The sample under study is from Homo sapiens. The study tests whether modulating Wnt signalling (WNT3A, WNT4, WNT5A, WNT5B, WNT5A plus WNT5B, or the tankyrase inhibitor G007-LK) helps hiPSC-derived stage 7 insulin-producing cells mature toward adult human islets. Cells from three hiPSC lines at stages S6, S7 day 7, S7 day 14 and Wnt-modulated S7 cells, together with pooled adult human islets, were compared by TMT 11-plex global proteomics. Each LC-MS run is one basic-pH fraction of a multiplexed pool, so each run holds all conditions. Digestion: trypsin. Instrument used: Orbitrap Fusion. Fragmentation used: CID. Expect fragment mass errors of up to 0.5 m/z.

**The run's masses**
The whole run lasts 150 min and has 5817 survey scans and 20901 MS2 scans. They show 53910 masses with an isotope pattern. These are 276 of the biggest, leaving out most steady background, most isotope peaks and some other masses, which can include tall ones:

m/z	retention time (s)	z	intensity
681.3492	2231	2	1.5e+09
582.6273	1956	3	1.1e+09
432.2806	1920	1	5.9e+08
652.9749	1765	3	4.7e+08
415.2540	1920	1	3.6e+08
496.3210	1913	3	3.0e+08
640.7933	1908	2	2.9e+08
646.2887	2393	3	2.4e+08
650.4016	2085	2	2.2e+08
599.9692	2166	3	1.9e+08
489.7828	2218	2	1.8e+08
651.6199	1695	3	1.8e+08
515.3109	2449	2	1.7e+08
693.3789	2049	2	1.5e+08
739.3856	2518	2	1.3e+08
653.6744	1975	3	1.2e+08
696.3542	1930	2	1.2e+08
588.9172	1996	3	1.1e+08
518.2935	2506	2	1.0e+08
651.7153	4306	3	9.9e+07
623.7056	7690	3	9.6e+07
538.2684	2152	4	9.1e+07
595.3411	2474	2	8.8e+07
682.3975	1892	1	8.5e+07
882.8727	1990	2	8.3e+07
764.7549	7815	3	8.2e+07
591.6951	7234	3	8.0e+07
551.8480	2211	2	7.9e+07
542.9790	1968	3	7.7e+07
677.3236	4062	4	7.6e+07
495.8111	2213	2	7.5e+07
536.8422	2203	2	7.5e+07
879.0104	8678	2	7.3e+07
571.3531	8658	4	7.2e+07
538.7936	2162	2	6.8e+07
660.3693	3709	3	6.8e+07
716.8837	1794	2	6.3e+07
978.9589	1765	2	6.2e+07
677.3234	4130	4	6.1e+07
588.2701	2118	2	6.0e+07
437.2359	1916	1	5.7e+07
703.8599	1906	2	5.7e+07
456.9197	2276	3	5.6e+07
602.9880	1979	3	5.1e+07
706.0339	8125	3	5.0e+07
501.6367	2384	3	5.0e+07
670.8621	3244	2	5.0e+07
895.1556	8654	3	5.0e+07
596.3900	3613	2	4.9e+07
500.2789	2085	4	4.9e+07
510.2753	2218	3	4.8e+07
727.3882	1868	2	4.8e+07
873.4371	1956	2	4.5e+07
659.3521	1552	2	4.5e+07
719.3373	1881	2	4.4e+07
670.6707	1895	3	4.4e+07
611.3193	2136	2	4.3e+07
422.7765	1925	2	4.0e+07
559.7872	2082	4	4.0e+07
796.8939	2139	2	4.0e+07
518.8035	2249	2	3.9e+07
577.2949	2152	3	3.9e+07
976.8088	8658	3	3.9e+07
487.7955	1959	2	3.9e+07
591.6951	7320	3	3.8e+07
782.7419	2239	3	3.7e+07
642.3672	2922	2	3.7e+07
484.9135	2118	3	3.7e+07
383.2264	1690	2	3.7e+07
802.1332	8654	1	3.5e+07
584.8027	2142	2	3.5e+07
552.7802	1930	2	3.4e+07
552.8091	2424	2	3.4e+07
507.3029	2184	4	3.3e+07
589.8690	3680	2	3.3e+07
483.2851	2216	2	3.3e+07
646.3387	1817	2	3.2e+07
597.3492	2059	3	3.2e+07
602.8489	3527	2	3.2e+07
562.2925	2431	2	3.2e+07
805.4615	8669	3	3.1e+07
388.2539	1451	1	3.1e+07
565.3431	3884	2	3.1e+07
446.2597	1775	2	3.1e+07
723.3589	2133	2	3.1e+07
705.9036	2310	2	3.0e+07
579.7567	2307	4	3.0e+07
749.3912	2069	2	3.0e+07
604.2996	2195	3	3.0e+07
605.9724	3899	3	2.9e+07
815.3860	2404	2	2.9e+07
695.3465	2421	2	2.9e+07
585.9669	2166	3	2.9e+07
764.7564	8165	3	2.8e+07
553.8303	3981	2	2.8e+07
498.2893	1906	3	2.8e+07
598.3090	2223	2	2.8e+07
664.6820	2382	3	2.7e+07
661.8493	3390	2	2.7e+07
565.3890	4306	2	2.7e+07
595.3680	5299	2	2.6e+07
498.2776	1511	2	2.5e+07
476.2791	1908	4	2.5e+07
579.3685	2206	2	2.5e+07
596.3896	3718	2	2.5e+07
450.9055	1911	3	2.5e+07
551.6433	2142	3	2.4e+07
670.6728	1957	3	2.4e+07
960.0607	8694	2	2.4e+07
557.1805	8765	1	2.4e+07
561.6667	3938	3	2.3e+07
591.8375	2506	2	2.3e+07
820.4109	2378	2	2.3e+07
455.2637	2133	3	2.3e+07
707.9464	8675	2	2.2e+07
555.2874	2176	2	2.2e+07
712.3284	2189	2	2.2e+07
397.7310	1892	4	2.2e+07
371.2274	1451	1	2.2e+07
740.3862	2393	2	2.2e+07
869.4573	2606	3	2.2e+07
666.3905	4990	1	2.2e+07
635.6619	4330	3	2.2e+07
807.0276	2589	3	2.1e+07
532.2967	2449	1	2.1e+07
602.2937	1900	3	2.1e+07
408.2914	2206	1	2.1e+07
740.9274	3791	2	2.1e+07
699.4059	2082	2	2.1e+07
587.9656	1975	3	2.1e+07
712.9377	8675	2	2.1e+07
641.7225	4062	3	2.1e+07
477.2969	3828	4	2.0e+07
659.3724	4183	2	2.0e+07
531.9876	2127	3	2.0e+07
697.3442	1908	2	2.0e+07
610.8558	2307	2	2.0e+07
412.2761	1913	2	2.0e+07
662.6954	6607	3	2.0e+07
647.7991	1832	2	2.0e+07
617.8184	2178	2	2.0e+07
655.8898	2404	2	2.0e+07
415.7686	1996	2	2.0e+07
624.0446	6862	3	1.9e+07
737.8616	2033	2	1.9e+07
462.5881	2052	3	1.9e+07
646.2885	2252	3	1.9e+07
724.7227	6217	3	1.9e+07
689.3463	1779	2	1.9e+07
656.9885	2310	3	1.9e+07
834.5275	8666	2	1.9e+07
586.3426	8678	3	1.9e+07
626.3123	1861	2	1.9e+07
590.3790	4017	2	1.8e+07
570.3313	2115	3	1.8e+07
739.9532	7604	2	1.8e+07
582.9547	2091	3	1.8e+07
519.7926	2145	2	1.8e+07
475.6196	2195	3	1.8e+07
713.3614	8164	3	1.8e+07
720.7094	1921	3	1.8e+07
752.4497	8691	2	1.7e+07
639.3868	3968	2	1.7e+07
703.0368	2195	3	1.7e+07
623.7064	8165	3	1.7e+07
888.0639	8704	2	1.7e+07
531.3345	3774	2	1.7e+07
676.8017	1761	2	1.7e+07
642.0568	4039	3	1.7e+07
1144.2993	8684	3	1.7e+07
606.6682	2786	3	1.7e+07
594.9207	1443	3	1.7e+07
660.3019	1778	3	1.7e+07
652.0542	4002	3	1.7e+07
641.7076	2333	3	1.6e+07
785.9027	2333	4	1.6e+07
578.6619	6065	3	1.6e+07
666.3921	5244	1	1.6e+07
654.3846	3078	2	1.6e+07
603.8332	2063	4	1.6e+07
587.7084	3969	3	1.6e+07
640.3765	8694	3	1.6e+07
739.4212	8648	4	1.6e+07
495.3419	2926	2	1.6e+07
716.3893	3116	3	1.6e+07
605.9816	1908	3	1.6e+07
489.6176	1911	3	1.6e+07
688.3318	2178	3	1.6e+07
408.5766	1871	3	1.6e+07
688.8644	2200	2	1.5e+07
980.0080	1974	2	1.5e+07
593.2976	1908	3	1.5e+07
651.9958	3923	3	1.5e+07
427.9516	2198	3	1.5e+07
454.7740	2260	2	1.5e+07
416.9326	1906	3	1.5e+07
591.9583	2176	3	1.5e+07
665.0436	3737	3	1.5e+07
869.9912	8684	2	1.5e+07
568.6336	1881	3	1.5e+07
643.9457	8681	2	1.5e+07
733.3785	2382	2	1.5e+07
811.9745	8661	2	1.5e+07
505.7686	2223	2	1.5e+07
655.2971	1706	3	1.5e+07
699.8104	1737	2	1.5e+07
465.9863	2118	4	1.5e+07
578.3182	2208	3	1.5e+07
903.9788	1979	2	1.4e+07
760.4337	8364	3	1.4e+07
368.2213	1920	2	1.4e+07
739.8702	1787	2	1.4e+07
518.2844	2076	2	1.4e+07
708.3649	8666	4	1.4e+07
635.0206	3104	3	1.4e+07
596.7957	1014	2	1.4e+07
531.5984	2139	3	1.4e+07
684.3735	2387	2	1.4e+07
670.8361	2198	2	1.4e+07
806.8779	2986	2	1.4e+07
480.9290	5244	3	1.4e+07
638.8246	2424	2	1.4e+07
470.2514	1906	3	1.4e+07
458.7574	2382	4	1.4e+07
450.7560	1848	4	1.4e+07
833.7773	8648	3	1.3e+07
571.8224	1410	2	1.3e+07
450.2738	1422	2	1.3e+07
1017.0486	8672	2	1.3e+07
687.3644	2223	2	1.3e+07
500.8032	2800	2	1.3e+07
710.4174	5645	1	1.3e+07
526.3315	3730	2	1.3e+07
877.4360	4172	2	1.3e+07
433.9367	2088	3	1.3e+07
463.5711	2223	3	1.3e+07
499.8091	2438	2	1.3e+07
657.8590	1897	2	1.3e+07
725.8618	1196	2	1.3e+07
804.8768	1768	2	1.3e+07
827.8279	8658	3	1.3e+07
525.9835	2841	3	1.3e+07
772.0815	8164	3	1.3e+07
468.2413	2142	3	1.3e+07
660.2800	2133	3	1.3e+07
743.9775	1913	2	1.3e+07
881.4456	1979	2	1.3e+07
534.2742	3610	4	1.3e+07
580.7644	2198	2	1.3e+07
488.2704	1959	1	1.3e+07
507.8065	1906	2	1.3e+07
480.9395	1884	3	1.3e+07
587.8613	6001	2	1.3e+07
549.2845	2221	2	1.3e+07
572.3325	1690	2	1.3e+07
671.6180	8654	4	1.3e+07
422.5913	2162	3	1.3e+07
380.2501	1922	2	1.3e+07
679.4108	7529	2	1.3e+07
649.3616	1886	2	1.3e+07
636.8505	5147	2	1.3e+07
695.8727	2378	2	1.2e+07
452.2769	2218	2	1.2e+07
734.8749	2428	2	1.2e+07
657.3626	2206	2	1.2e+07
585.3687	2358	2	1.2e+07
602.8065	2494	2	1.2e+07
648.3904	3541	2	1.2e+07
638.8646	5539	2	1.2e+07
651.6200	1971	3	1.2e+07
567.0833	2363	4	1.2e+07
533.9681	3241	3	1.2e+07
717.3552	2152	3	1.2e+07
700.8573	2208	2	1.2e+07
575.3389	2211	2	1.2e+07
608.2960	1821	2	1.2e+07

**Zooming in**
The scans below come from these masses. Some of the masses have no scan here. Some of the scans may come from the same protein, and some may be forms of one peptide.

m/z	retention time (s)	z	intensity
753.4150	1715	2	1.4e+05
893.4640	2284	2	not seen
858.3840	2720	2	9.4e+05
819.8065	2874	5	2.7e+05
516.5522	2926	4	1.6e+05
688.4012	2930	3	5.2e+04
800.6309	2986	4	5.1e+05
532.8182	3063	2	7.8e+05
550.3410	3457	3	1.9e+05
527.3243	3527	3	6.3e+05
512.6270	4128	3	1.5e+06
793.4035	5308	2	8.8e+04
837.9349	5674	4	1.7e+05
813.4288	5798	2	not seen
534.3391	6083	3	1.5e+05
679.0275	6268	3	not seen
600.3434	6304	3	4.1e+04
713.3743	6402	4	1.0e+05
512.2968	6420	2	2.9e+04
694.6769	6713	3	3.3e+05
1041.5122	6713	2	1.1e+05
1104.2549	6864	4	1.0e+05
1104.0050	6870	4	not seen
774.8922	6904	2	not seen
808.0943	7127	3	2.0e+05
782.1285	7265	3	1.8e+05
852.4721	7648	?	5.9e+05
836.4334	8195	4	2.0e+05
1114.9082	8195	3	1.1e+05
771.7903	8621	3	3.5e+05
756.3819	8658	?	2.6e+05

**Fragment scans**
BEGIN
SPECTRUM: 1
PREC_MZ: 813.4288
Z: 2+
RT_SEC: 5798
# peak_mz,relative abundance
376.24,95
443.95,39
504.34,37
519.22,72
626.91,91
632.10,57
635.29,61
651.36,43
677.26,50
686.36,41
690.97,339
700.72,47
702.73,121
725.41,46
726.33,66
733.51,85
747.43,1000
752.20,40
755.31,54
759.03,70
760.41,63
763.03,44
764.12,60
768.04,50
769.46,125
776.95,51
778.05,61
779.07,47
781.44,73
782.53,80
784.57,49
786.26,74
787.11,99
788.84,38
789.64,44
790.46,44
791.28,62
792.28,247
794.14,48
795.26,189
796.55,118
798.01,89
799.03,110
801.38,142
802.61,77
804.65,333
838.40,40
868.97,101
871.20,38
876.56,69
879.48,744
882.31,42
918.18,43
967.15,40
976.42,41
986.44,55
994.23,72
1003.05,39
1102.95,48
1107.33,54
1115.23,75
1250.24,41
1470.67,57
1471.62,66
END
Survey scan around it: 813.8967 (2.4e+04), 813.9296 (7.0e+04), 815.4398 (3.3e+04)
ID: [+229.1629]-C[+57.0215]EIDPMFQK[+229.1629] - firm, 99%
Ions assigned:
  747.43 b4
  879.48 y5
  804.65 prec-H2O 2+
  376.24 y1
  782.53 y4
  519.22 b2
  651.36 y3
  976.42 y6-H2O
  504.34 y2

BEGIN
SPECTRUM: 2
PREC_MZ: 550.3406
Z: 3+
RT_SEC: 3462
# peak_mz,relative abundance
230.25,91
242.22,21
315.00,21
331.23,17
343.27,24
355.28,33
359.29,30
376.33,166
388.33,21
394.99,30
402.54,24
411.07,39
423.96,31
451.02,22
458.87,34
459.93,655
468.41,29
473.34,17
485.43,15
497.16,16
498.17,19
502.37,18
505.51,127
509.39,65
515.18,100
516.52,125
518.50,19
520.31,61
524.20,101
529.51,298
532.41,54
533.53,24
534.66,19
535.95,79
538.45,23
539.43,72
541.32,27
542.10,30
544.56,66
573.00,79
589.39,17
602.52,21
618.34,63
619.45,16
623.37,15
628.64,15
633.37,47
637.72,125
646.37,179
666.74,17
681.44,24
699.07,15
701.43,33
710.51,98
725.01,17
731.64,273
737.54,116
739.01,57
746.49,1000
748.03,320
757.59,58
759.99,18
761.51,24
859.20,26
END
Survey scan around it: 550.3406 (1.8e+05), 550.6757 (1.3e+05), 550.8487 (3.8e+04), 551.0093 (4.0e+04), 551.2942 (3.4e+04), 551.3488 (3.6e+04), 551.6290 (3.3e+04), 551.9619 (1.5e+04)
ID: [+229.1629]-ESK[+229.1629]DILEK[+229.1629] - firm, 99%
Ions assigned:
  459.93 b4 2+
  731.64 y4
  646.37 y7 2+
  376.33 y1
  505.51 y2
  516.52 b5 2+
  573.00 b6 2+
  618.34 y3
  423.96 y5 2+
  602.52 y6 2+
  619.45 y3 iso1

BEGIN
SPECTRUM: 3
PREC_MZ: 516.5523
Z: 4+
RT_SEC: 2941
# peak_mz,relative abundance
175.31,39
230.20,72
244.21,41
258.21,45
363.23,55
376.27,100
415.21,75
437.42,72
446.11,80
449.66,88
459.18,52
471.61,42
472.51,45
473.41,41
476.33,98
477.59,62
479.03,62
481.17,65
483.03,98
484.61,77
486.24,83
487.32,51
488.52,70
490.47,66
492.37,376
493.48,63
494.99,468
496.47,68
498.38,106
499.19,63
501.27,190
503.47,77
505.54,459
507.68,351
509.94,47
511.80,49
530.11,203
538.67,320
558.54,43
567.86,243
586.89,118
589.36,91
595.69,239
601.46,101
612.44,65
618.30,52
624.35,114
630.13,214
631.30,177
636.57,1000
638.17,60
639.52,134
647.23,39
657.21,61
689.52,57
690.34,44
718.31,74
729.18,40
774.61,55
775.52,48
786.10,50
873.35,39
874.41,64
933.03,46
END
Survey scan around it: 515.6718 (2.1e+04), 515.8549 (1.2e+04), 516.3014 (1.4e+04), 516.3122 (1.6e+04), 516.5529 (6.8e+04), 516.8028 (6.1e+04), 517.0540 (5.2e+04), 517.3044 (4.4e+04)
ID: [+229.1629]-REIGTSDK[+229.1629]EILTSR - firm, 99%
Ions assigned:
  494.99 b7 2+
  492.37 b9 3+
  538.67 y7 2+
  567.86 b11 3+
  530.11 b10 3+ or y7-NH3 2+
  639.52 y9 2+
  586.89 y8-H2O 2+
  498.38 b2-NH3
  601.46 b12 3+
  476.33 y4
  589.36 y5
  449.66 b8 3+
  363.23 y3
  244.21 y2-H2O
  873.35 b6

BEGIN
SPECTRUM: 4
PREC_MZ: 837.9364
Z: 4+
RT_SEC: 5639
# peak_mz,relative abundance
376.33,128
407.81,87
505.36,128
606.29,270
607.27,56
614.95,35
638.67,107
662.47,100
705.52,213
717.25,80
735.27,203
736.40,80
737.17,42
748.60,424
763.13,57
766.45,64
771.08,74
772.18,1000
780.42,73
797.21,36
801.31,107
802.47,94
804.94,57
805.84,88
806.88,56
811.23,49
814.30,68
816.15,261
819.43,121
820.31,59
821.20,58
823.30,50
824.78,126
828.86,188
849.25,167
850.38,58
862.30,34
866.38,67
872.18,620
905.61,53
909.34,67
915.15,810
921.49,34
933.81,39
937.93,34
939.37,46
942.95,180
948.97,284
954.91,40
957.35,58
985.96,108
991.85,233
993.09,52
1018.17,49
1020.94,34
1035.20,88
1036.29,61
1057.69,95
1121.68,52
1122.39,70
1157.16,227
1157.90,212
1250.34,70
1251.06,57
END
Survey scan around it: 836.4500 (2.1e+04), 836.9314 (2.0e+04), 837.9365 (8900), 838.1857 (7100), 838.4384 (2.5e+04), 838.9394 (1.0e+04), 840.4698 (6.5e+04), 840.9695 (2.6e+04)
ID: [+229.1629]-REPSDAK[+229.1629]TEEQIAAEEAWNETEK[+229.1629] - firm, 99%
Ions assigned:
  772.18 b17 3+
  915.15 b20 3+
  872.18 b19 3+
  748.60 b16 3+
  606.29 y3
  991.85 b22 3+
  705.52 b15 3+
  1157.90 b17 2+
  735.27 y4
  849.25 y5
  505.36 y2
  376.33 y1
  801.31 b10 2+ or y12-H2O 2+
  638.67 b13 3+
  662.47 b14 3+
  1057.69 b15 2+
  407.81 b5 2+
  736.40 y4 iso1
  717.25 y4-H2O
  814.30 b5
  850.38 y5 iso1
  607.27 y3 iso1

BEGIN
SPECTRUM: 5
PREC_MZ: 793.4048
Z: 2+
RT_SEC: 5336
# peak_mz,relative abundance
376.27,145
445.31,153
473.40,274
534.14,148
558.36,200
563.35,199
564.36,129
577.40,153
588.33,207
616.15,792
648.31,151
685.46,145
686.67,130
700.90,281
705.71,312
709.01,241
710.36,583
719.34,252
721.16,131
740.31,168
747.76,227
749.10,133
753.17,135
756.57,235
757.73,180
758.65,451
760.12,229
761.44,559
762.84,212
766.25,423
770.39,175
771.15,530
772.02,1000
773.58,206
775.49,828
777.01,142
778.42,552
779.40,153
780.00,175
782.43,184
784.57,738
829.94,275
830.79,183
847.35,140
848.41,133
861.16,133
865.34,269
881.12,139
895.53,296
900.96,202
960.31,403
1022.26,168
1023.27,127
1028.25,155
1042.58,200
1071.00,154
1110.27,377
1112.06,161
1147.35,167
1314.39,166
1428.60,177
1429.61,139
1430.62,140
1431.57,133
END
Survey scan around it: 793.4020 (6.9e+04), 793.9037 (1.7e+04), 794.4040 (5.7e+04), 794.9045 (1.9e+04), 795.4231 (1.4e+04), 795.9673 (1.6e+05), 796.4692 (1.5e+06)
ID: [+229.1629]-SQLFC[+57.0215]NSFTPR - good, 90%
Ions assigned:
  784.57 prec-H2O 2+
  705.71 b4
  865.34 b5
  558.36 b3
  1028.25 y8
  445.31 b2
  847.35 b5-H2O
  721.16 y6

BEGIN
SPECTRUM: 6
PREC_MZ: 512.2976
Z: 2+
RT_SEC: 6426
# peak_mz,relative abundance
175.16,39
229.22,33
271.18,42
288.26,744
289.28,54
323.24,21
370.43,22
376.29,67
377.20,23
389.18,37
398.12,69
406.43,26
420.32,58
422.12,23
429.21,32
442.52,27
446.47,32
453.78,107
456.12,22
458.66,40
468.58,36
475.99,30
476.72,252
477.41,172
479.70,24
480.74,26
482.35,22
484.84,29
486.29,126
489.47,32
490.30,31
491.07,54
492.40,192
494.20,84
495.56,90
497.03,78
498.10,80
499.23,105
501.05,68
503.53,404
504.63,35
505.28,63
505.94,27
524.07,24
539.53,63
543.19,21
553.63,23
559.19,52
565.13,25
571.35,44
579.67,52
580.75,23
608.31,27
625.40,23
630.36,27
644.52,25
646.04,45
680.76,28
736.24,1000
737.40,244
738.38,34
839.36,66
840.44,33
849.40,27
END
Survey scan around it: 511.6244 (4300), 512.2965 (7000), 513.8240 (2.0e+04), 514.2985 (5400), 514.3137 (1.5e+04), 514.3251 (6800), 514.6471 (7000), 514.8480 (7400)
ID: no confident match

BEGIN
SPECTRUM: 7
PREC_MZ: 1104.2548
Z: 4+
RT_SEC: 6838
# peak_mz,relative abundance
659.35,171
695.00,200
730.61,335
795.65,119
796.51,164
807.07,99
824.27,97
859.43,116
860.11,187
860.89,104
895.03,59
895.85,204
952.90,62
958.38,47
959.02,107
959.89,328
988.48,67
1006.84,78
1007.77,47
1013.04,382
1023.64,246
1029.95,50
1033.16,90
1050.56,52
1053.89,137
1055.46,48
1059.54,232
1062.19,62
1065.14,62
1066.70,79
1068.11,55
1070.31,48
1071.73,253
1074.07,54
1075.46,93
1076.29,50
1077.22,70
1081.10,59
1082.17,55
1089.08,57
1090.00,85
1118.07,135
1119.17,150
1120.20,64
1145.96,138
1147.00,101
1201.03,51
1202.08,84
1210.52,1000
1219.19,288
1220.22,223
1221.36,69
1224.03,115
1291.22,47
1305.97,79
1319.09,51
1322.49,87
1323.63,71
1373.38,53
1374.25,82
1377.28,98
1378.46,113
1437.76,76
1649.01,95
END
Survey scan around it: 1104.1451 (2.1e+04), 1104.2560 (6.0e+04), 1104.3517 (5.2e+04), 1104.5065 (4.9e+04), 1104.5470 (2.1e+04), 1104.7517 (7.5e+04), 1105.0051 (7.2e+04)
ID: [+229.1629]-NPHVQQAAQNAAMGAAQGAMNQPQTQYSATPNYTYSNEM isolated at M+1 - fair, 70%
Ions assigned:
  1210.52 b22 2+
  730.61 b12 2+
  959.89 b17 2+
  1023.64 b19 2+
  895.85 b16 2+
  695.00 b11 2+
  860.11 b15 2+
  659.35 b4-H2O or b10 2+
  1145.96 b21 2+
  824.27 b14 2+
  1075.46 b8
  1322.49 b24 2+
  1089.08 b20 2+
  1373.38 b25 2+
  1201.03 b22-H2O 2+
  1076.29 b8 iso1

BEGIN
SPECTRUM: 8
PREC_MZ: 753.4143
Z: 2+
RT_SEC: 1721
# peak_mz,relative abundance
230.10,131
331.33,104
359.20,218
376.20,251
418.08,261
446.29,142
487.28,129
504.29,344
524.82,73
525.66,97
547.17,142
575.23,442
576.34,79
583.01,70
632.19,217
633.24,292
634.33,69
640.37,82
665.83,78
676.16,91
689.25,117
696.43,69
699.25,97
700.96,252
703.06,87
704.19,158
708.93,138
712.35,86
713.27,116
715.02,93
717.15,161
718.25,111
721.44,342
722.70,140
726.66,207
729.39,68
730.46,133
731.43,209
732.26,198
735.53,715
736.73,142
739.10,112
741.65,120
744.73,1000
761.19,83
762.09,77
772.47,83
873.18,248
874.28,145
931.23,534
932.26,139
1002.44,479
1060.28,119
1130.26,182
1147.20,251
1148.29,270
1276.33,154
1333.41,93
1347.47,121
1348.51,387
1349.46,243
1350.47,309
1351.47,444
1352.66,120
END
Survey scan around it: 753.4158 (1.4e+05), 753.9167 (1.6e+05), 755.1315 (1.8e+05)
ID: [+229.1629]-ESEGLQEQK[+229.1629] - firm, 99%
Ions assigned:
  744.73 prec-H2O 2+
  931.23 y6
  1002.44 b7
  575.23 b3
  504.29 y2
  633.24 y3
  418.08 a2
  376.20 y1
  873.18 b6
  359.20 b1
  632.19 b4
  1130.26 b8
  446.29 b2
  547.17 a3
  932.26 y6 iso1
  487.28 y2-NH3
  1060.28 y7
  761.19 y4
  576.34 b3 iso1
  634.33 y3 iso1

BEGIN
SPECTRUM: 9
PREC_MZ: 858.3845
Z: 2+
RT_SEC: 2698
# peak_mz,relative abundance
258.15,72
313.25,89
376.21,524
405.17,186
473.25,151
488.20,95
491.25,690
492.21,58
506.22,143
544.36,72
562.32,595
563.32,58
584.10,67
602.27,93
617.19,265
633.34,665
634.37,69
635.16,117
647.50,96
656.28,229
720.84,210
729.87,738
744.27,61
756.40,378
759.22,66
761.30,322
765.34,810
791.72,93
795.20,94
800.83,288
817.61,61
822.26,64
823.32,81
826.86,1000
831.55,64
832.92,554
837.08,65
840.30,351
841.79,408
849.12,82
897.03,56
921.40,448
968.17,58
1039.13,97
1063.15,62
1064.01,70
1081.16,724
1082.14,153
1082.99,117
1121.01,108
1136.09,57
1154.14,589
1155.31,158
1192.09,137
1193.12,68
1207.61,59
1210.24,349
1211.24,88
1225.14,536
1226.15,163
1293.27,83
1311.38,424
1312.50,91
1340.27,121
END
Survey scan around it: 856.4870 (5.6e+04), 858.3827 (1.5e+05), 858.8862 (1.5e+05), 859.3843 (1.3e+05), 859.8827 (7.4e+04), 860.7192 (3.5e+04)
ID: unidentified

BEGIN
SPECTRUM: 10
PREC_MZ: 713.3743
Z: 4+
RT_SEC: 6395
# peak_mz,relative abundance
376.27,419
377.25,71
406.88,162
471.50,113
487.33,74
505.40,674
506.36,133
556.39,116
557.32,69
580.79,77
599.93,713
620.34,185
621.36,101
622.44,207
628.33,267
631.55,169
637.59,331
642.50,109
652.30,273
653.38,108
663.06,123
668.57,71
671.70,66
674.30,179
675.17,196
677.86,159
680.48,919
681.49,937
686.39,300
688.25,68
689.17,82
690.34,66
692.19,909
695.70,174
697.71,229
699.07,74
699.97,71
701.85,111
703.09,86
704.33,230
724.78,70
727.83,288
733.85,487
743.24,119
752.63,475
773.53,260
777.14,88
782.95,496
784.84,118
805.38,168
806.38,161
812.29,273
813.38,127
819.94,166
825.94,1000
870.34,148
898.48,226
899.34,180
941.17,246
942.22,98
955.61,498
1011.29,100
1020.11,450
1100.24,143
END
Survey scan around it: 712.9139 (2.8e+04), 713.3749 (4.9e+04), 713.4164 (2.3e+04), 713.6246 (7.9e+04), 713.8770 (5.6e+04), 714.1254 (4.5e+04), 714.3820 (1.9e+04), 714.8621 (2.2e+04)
ID: [+229.1629]-K[+229.1629]HDIMIQEN[+0.9840]GNGLEC[+57.0215]FEK[+229.1629] - fair, 75%; [+229.1629]-K[+229.1629]HDIMIQENGN[+0.9840]GLEC[+57.0215]FEK[+229.1629] - speculative, 10%; [+229.1629]-K[+229.1629]HDIMIQ[+0.9840]ENGNGLEC[+57.0215]FEK[+229.1629] - speculative, 10%
Ions assigned for the leading candidate:
  825.94 b17 3+
  680.48 b14 3+
  599.93 b12 3+
  505.40 y2
  955.61 b13 2+
  782.95 b16 3+
  733.85 b15 3+
  1020.11 b14 2+
  376.27 y1
  637.59 b13 3+
  652.30 y3
  812.29 y4
  406.88 y4 2+
  870.34 b11 2+
  1100.24 b15 2+
  506.36 y2 iso1
  663.06 b7 2+
  784.84 b9 2+
  556.39 y7 2+
  653.38 y3 iso1
  580.79 b11 3+
  699.07 y10 2+
  487.33 y2-H2O
  377.25 y1 iso1

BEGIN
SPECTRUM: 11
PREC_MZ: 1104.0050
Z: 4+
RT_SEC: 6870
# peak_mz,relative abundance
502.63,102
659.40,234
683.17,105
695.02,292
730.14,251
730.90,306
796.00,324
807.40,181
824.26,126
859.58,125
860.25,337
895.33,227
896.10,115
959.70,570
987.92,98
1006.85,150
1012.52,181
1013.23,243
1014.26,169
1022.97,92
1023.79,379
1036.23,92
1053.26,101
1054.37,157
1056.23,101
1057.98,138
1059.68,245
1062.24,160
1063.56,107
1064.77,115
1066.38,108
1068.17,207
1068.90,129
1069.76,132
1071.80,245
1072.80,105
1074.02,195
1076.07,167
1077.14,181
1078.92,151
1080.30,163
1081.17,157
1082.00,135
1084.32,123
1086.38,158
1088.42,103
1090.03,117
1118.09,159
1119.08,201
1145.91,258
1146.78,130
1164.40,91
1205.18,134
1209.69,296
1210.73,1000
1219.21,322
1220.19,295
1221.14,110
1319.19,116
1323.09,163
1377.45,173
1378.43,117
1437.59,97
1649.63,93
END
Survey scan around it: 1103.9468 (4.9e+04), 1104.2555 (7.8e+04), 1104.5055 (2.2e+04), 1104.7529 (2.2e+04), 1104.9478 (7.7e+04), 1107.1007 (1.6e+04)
ID: [+229.1629]-NPHVQQAAQNAAMGAAQGAMNQPQTQYSATPNYTYSNEM - firm, 99%
Ions assigned:
  959.70 b17 2+
  1023.79 b19 2+
  860.25 b15 2+
  796.00 b13 2+
  1219.21 y10
  1220.19 y10 iso1
  695.02 b11 2+
  1145.91 b21 2+
  659.40 b4-H2O or b10 2+
  1377.45 y12
  1323.09 b24 2+
  1378.43 y12 iso1
  987.92 b18 2+
  1437.59 b26 2+

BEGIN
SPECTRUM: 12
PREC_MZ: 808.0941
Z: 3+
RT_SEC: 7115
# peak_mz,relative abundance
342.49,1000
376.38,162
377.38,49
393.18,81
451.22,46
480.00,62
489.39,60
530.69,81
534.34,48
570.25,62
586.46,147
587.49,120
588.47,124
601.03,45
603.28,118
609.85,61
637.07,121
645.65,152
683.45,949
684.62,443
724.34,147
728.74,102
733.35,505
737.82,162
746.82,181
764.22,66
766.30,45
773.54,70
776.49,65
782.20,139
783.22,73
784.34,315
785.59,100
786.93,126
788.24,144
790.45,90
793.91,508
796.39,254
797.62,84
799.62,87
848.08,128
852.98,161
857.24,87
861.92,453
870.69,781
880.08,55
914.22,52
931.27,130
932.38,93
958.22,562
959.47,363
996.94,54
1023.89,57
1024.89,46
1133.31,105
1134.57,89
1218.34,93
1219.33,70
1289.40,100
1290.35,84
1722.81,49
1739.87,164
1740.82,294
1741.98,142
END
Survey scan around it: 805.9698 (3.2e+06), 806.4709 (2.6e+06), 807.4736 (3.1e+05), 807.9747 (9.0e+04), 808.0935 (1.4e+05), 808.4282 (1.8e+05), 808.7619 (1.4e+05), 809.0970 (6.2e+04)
ID: [+229.1629]-GNIDNNTPYAN[+0.9840]SFTPPIK[+229.1629] - good, 85%
Ions assigned:
  342.49 y4 2+
  683.45 y4
  870.69 b14 2+
  958.22 b7 or b16-H2O 2+
  733.35 y11 2+
  784.34 y5
  746.82 b12 2+
  1739.87 b14
  376.38 y1
  645.65 b10 2+
  724.34 y11-NH3 2+ or y11-H2O 2+
  586.46 y3
  603.28 y9 2+
  1289.40 b10
  1218.34 b9
  857.24 b6
  1290.35 b10 iso1
  1219.33 b9 iso1
  609.85 b9 2+
  489.39 y2
  1023.89 b17 2+
  377.38 y1 iso1
  1722.81 b14-NH3
  601.03 b9-H2O 2+

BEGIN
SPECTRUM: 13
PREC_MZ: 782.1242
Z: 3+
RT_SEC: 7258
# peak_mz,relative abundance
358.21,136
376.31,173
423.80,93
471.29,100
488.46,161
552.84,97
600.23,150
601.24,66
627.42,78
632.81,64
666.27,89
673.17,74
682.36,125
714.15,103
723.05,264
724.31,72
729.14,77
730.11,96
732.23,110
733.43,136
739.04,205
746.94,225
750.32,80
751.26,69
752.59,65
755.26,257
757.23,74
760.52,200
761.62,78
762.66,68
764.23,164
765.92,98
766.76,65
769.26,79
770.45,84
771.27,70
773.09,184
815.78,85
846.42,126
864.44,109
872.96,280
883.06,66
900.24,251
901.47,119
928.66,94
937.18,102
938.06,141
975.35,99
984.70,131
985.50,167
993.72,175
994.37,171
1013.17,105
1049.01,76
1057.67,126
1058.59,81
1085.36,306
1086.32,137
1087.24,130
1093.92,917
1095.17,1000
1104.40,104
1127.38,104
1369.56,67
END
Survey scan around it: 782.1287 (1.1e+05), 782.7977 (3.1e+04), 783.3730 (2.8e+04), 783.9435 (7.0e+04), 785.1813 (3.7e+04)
ID: [+229.1629]-QLENGEINIEELK[+229.1629]K[+229.1629] - good, 90%
Ions assigned:
  872.96 y11 2+
  723.05 y8 2+
  900.24 b6
  376.31 y1
  994.37 y13 2+
  488.46 y4 2+
  600.23 b3
  733.43 y2
  358.21 b1 or y1-H2O
  846.42 y3
  1104.40 y5
  1127.38 b8
  714.15 b4 or y8-H2O 2+
  471.29 b2
  552.84 y5 2+
  423.80 y3 2+
  666.27 y7 2+
  815.78 y10 2+
  750.32 b11 2+
  1369.56 b10
  601.24 b3 iso1

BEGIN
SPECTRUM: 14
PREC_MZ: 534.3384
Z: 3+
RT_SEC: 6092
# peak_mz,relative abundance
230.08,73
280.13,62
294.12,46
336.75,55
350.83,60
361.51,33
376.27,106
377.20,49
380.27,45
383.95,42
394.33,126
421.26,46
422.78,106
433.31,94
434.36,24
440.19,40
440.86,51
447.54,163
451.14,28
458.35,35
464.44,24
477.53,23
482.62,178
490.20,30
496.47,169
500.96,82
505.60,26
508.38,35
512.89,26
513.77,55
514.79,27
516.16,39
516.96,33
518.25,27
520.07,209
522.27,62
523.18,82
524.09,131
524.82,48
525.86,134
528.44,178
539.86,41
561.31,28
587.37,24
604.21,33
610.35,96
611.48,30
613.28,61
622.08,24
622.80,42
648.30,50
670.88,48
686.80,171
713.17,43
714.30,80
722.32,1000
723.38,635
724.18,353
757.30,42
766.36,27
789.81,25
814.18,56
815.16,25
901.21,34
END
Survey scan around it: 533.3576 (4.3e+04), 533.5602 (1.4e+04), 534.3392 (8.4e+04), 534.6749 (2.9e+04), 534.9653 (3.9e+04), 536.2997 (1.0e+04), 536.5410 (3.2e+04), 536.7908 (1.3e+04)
ID: [+229.1629]-K[+229.1629]VASAYFK[+229.1629] - good, 90%
Ions assigned:
  528.44 prec-H2O 3+
  686.80 b2 or y3
  376.27 y1
  422.78 y5 2+ or b4 2+

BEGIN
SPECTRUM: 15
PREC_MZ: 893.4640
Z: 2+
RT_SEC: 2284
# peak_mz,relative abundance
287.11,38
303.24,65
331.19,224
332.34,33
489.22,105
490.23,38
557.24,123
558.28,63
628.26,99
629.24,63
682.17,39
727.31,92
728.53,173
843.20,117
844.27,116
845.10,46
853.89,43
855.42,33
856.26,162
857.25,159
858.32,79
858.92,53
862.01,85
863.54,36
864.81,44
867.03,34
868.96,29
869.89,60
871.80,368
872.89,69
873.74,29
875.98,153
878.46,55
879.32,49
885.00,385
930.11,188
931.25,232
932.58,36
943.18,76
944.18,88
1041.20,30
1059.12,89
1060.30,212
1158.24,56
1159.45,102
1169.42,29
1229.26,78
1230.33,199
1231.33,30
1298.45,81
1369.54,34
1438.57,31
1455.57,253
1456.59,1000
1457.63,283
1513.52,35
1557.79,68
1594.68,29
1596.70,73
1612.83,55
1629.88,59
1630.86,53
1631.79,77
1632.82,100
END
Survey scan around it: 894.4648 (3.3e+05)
ID: [+229.1629]-TPEAVESPQEASGVR - firm, 99%
Ions assigned:
  1455.57 y14 or b12
  331.19 y3 or b1
  930.11 y9
  728.53 y14 2+
  856.26 b6
  557.24 b3
  843.20 y8
  489.22 y5
  628.26 b4
  727.31 b5
  1059.12 y10
  943.18 b7
  303.24 a1
  490.23 y5 iso1
  1594.68 b14-NH3

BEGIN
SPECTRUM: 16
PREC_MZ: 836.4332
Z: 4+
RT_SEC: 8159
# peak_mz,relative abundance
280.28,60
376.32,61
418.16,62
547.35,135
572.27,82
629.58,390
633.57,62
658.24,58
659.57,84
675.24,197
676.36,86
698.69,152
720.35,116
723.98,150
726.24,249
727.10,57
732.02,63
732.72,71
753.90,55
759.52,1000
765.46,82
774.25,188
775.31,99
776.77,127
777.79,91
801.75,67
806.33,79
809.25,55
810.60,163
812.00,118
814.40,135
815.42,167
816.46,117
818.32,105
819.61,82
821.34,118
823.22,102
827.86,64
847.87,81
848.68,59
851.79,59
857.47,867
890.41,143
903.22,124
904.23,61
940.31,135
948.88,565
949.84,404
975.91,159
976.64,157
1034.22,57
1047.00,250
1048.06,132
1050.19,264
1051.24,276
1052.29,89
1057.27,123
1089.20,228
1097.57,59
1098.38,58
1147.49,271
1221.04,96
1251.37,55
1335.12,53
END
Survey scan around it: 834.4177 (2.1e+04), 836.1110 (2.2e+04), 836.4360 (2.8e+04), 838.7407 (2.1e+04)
ID: [+229.1629]-VK[+229.1629]DINDNPPTC[+57.0215]PSPVTVFEVQENER - firm, 99%
Ions assigned:
  948.88 b13 2+
  629.58 b7 2+
  1147.49 b17 2+
  1050.19 y8
  1047.00 b15 2+
  675.24 y5
  774.25 y6
  723.98 y12 2+
  547.35 y4
  776.77 b10 2+
  903.22 y7
  775.31 y6 iso1
  1221.04 b18 2+
  676.36 y5 iso1
  572.27 b6 2+
  418.16 y3
  904.23 y7 iso1
  1097.57 b16 2+
  1335.12 b20 2+

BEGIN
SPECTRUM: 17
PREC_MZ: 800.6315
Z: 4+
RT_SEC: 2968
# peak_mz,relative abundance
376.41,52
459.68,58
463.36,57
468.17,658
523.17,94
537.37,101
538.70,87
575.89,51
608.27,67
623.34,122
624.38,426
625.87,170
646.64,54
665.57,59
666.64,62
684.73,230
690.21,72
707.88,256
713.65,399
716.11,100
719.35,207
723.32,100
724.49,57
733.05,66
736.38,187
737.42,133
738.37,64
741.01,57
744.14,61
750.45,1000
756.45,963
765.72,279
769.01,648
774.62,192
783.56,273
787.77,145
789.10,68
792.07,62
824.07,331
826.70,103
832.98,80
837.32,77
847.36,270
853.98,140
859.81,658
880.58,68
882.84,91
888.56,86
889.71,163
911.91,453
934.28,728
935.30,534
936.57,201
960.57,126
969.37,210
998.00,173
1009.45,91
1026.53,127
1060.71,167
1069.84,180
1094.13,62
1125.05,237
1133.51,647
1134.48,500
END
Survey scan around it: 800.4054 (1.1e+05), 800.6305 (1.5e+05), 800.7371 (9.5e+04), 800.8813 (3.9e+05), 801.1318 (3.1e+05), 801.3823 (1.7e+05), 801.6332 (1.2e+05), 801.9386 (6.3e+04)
ID: [+229.1629]-EHAN[+0.9840]DQQHIQVYENGGSQPNVSSQFR - tentative, 55%; [+229.1629]-EHANDQ[+0.9840]QHIQVYENGGSQPNVSSQFR - speculative, 15%; [+229.1629]-EHANDQQHIQ[+0.9840]VYENGGSQPNVSSQFR - speculative, 10%; [+229.1629]-EHANDQQ[+0.9840]HIQVYENGGSQPNVSSQFR - speculative, 10%
Ions assigned for the leading candidate:
  756.45 b18 3+
  934.28 y8
  468.17 a2
  859.81 b21 3+
  1133.51 b18 2+
  935.30 y8 iso1
  911.91 b13 2+
  624.38 y5
  713.65 b17 3+
  847.36 b12 2+
  969.37 b14 2+
  1069.84 b17 2+
  1060.71 b17-H2O 2+
  537.37 y4
  723.32 y6
  1009.45 b25 3+
  888.56 b22 3+
  837.32 y7
  463.36 b6 2+
  724.49 y6 iso1

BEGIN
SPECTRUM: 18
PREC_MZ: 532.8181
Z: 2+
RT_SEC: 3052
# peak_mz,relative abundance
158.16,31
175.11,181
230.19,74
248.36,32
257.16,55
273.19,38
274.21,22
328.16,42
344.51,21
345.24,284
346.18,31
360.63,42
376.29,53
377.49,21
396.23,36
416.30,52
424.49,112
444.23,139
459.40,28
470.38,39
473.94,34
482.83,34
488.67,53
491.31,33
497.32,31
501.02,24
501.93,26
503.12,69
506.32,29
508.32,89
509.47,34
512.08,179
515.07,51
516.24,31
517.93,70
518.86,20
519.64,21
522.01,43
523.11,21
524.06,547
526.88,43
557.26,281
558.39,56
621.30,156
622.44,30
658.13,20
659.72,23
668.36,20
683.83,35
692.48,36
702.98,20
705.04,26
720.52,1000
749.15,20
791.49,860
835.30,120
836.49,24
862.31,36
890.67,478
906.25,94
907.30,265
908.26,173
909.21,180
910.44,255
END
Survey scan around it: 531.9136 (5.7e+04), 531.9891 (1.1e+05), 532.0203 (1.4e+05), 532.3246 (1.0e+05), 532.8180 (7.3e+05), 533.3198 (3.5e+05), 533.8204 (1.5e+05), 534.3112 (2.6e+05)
ID: [+229.1629]-DVIYAVR - firm, 99%
Ions assigned:
  720.52 y6
  791.49 b5
  524.06 prec-H2O 2+
  890.67 b6
  345.24 b1 or y3
  557.26 b3
  175.11 y1
  621.30 y5
  444.23 b2
  508.32 y4
  558.39 b3 iso1
  257.16 y2-NH3
  416.30 a2
  328.16 y3-NH3
  509.47 y4 iso1
  491.31 y4-NH3
  158.16 y1-NH3
  622.44 y5 iso1

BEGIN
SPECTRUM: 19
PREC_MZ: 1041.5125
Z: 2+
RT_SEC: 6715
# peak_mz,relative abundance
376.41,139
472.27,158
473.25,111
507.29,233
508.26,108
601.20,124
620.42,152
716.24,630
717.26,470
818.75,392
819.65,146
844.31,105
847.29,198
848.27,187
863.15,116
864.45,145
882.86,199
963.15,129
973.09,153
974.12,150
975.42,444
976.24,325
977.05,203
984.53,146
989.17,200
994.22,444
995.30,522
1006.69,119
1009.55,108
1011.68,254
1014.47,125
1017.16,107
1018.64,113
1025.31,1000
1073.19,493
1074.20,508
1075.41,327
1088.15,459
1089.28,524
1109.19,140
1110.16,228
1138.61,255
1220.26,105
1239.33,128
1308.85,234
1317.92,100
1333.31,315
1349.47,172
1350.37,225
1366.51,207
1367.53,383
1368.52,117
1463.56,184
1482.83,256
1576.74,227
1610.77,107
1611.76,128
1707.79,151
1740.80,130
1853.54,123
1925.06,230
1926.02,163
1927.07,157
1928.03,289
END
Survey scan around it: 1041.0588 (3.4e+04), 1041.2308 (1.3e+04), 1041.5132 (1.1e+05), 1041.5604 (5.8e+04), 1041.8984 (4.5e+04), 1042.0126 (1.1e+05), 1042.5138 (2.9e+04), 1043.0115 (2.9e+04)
ID: [+229.1629]-LEEDQEDMNELMK[+229.1629] - firm, 99%
Ions assigned:
  716.24 b4
  1088.15 b7
  994.22 y6
  1333.31 b9
  507.29 y2
  1366.51 y9
  1349.47 y9-NH3
  472.27 b2
  973.09 b6
  620.42 y3
  1109.19 y7
  601.20 b3
  863.15 y5
  844.31 b5

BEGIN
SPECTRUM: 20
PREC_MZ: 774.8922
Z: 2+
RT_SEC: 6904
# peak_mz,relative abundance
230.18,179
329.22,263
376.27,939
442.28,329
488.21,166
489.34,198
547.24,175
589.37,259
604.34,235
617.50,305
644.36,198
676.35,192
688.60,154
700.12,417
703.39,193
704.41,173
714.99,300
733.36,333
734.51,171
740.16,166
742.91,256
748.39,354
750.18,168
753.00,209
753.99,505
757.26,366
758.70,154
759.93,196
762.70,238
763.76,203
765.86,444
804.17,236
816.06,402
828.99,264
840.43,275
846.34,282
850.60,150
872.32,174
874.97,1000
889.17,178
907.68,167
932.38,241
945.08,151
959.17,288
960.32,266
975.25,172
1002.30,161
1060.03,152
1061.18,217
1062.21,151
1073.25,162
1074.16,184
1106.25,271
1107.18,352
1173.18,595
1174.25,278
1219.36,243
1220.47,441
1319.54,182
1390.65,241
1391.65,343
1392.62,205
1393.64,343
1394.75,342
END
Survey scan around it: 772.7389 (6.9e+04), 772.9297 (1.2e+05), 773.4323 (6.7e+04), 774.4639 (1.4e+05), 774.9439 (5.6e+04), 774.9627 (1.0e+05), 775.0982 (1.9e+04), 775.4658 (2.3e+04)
ID: [+42.0106]-MNSLEQAEDLK[+229.1629] - firm, 99%
Ions assigned:
  376.27 y1
  1173.18 b10
  765.86 prec-H2O 2+
  816.06 b7
  733.36 y4
  1174.25 b10 iso1
  932.38 y6
  804.17 y5
  604.34 y3
  1061.18 y7
  489.34 y2
  734.51 y4 iso1
  488.21 b4
  945.08 b8
  1062.21 y7 iso1

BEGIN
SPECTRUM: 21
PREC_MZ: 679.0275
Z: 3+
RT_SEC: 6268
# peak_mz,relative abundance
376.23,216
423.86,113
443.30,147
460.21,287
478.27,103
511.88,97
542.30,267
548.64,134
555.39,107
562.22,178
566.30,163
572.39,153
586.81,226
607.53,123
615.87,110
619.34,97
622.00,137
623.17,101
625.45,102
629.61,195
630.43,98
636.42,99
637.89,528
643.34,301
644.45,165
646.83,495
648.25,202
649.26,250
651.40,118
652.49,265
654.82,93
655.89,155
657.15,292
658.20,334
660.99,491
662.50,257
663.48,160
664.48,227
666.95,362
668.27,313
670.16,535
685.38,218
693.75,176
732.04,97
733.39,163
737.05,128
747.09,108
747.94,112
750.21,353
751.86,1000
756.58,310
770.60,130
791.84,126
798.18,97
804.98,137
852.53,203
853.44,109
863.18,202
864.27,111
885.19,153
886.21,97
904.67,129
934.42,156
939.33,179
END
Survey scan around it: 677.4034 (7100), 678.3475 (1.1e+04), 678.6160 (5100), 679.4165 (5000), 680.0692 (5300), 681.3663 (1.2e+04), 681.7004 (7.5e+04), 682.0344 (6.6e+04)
ID: [+229.1629]-QTLLAESEALTSYSHR - firm, 99%
Ions assigned:
  750.21 y6
  756.58 b5
  643.34 b10 2+
  649.26 y5
  586.81 b9 2+
  685.38 b4
  562.22 y4
  934.42 y8
  572.39 b3

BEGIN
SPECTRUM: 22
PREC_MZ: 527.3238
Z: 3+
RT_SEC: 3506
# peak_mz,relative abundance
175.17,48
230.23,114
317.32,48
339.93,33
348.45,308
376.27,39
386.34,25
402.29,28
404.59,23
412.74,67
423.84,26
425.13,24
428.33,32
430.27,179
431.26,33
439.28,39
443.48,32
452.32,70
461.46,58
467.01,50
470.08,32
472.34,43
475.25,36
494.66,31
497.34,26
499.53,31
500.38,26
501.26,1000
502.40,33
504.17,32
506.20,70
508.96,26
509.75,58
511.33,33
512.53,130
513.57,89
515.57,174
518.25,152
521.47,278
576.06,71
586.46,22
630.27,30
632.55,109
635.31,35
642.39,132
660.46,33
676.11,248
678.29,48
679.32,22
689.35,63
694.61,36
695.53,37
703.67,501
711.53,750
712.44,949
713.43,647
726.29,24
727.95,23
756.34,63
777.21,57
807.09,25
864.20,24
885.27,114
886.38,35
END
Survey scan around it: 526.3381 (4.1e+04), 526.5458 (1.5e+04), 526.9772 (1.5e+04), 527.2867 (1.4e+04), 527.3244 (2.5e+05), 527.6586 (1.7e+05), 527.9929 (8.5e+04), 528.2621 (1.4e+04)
ID: [+229.1629]-SIVLNEYK[+229.1629]R - firm, 98%
Ions assigned:
  501.26 a3
  703.67 b8 2+
  348.45 y3 2+
  521.47 prec-H2O 3+
  430.27 b2
  642.39 b4
  885.27 b6
  632.55 y8 2+
  412.74 y4 2+
  756.34 b5
  175.17 y1
  886.38 b6 iso1
  431.26 b2 iso1
  402.29 a2

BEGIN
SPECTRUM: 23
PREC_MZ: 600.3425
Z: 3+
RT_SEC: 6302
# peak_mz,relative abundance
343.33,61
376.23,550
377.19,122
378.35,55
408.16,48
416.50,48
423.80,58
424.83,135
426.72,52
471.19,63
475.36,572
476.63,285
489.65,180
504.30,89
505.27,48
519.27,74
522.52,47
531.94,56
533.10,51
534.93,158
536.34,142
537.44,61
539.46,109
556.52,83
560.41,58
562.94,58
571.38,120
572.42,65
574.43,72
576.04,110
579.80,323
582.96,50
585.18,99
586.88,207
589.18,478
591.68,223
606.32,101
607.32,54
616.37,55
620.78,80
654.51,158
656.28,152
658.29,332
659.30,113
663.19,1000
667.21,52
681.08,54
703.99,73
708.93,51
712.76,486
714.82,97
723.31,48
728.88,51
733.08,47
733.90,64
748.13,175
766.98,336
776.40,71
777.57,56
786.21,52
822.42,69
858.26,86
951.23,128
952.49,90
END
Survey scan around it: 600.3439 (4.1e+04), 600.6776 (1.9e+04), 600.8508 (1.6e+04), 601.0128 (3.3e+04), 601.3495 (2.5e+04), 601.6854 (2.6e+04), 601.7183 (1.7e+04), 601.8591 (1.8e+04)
ID: [+229.1629]-LEDAPPVNQMVK[+229.1629] - firm, 99%
Ions assigned:
  663.19 b10 2+
  475.36 y2
  376.23 y1
  712.76 b11 2+
  658.29 b4
  424.83 y5 2+
  377.19 y1 iso1
  571.38 y8 2+
  659.30 b4 iso1
  606.32 y3
  343.33 b1
  426.72 b6 2+
  728.88 y11 2+

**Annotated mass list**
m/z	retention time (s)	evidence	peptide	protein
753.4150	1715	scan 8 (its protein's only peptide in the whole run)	[+229.1629]-ESEGLQEQK[+229.1629]	TEX10 (rests on one peptide)
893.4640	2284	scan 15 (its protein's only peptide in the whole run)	[+229.1629]-TPEAVESPQEASGVR	DPPA4 (rests on one peptide)
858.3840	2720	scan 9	unknown	-
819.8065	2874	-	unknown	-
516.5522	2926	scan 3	[+229.1629]-REIGTSDK[+229.1629]EILTSR	PNPT1
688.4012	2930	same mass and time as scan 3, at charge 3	[+229.1629]-REIGTSDK[+229.1629]EILTSR	PNPT1
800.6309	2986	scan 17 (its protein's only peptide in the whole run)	[+229.1629]-EHAN[+0.9840]DQQHIQVYENGGSQPNVSSQFR (site uncertain)	TEX10 (rests on one peptide)
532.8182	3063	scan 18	[+229.1629]-DVIYAVR	PPAT
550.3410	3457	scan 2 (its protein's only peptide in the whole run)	[+229.1629]-ESK[+229.1629]DILEK[+229.1629]	PRKCD (rests on one peptide)
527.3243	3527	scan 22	[+229.1629]-SIVLNEYK[+229.1629]R	PNPT1
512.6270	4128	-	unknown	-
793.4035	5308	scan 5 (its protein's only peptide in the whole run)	[+229.1629]-SQLFC[+57.0215]NSFTPR	DEPDC5 (rests on one peptide)
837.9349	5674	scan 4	[+229.1629]-REPSDAK[+229.1629]TEEQIAAEEAWNETEK[+229.1629]	MYO18A
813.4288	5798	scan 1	[+229.1629]-C[+57.0215]EIDPMFQK[+229.1629]	NCAPH
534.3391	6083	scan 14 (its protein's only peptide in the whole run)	[+229.1629]-K[+229.1629]VASAYFK[+229.1629]	SLC13A1 (rests on one peptide)
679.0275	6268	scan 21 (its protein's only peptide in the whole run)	[+229.1629]-QTLLAESEALTSYSHR	TMC4 (rests on one peptide)
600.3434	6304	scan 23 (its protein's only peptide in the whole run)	[+229.1629]-LEDAPPVNQMVK[+229.1629]	NOS1 (rests on one peptide)
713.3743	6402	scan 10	[+229.1629]-K[+229.1629]HDIMIQEN[+0.9840]GNGLEC[+57.0215]FEK[+229.1629] (site uncertain)	PPAT
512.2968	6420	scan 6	unknown	-
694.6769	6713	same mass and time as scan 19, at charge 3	[+229.1629]-LEEDQEDMNELMK[+229.1629]	MYO18A
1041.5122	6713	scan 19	[+229.1629]-LEEDQEDMNELMK[+229.1629]	MYO18A
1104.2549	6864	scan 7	[+229.1629]-NPHVQQAAQNAAMGAAQGAMNQPQTQYSATPNYTYSNEM isolated at M+1 (uncertain)	SCAMP5, if the peptide is right
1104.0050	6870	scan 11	[+229.1629]-NPHVQQAAQNAAMGAAQGAMNQPQTQYSATPNYTYSNEM	SCAMP5
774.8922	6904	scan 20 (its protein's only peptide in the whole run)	[+42.0106]-MNSLEQAEDLK[+229.1629]	CNEP1R1 (rests on one peptide)
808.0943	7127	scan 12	[+229.1629]-GNIDNNTPYAN[+0.9840]SFTPPIK[+229.1629]	EDIL3
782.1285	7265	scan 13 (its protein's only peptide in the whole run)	[+229.1629]-QLENGEINIEELK[+229.1629]K[+229.1629]	PDE1B (rests on one peptide)
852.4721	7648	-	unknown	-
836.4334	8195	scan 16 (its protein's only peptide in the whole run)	[+229.1629]-VK[+229.1629]DINDNPPTC[+57.0215]PSPVTVFEVQENER	CDH17 (rests on one peptide)
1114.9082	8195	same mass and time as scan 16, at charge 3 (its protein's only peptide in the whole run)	[+229.1629]-VK[+229.1629]DINDNPPTC[+57.0215]PSPVTVFEVQENER	CDH17 (rests on one peptide)
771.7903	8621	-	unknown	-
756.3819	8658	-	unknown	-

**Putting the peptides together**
- Scans 3 and 22: 2 peptides of Polyribonucleotide nucleotidyltransferase 1, mitochondrial (PNPT1, Q8TCS8). These scans cover residues 119-132 and 350-358 of its 783 residues.
- Scans 4 and 19: 2 peptides of Unconventional myosin-XVIIIa (MYO18A, Q92614). These scans cover residues 329-351 and 1748-1760 of its 2054 residues.
- Scans 8 and 17: 2 peptides of Testis-expressed protein 10 (TEX10, Q9NXF1). These scans cover residues 247-255 and 271-296 of its 929 residues.
- Scans 10 and 18: 2 peptides of Amidophosphoribosyltransferase (PPAT, Q06203). These scans cover residues 192-198 and 482-499 of its 517 residues.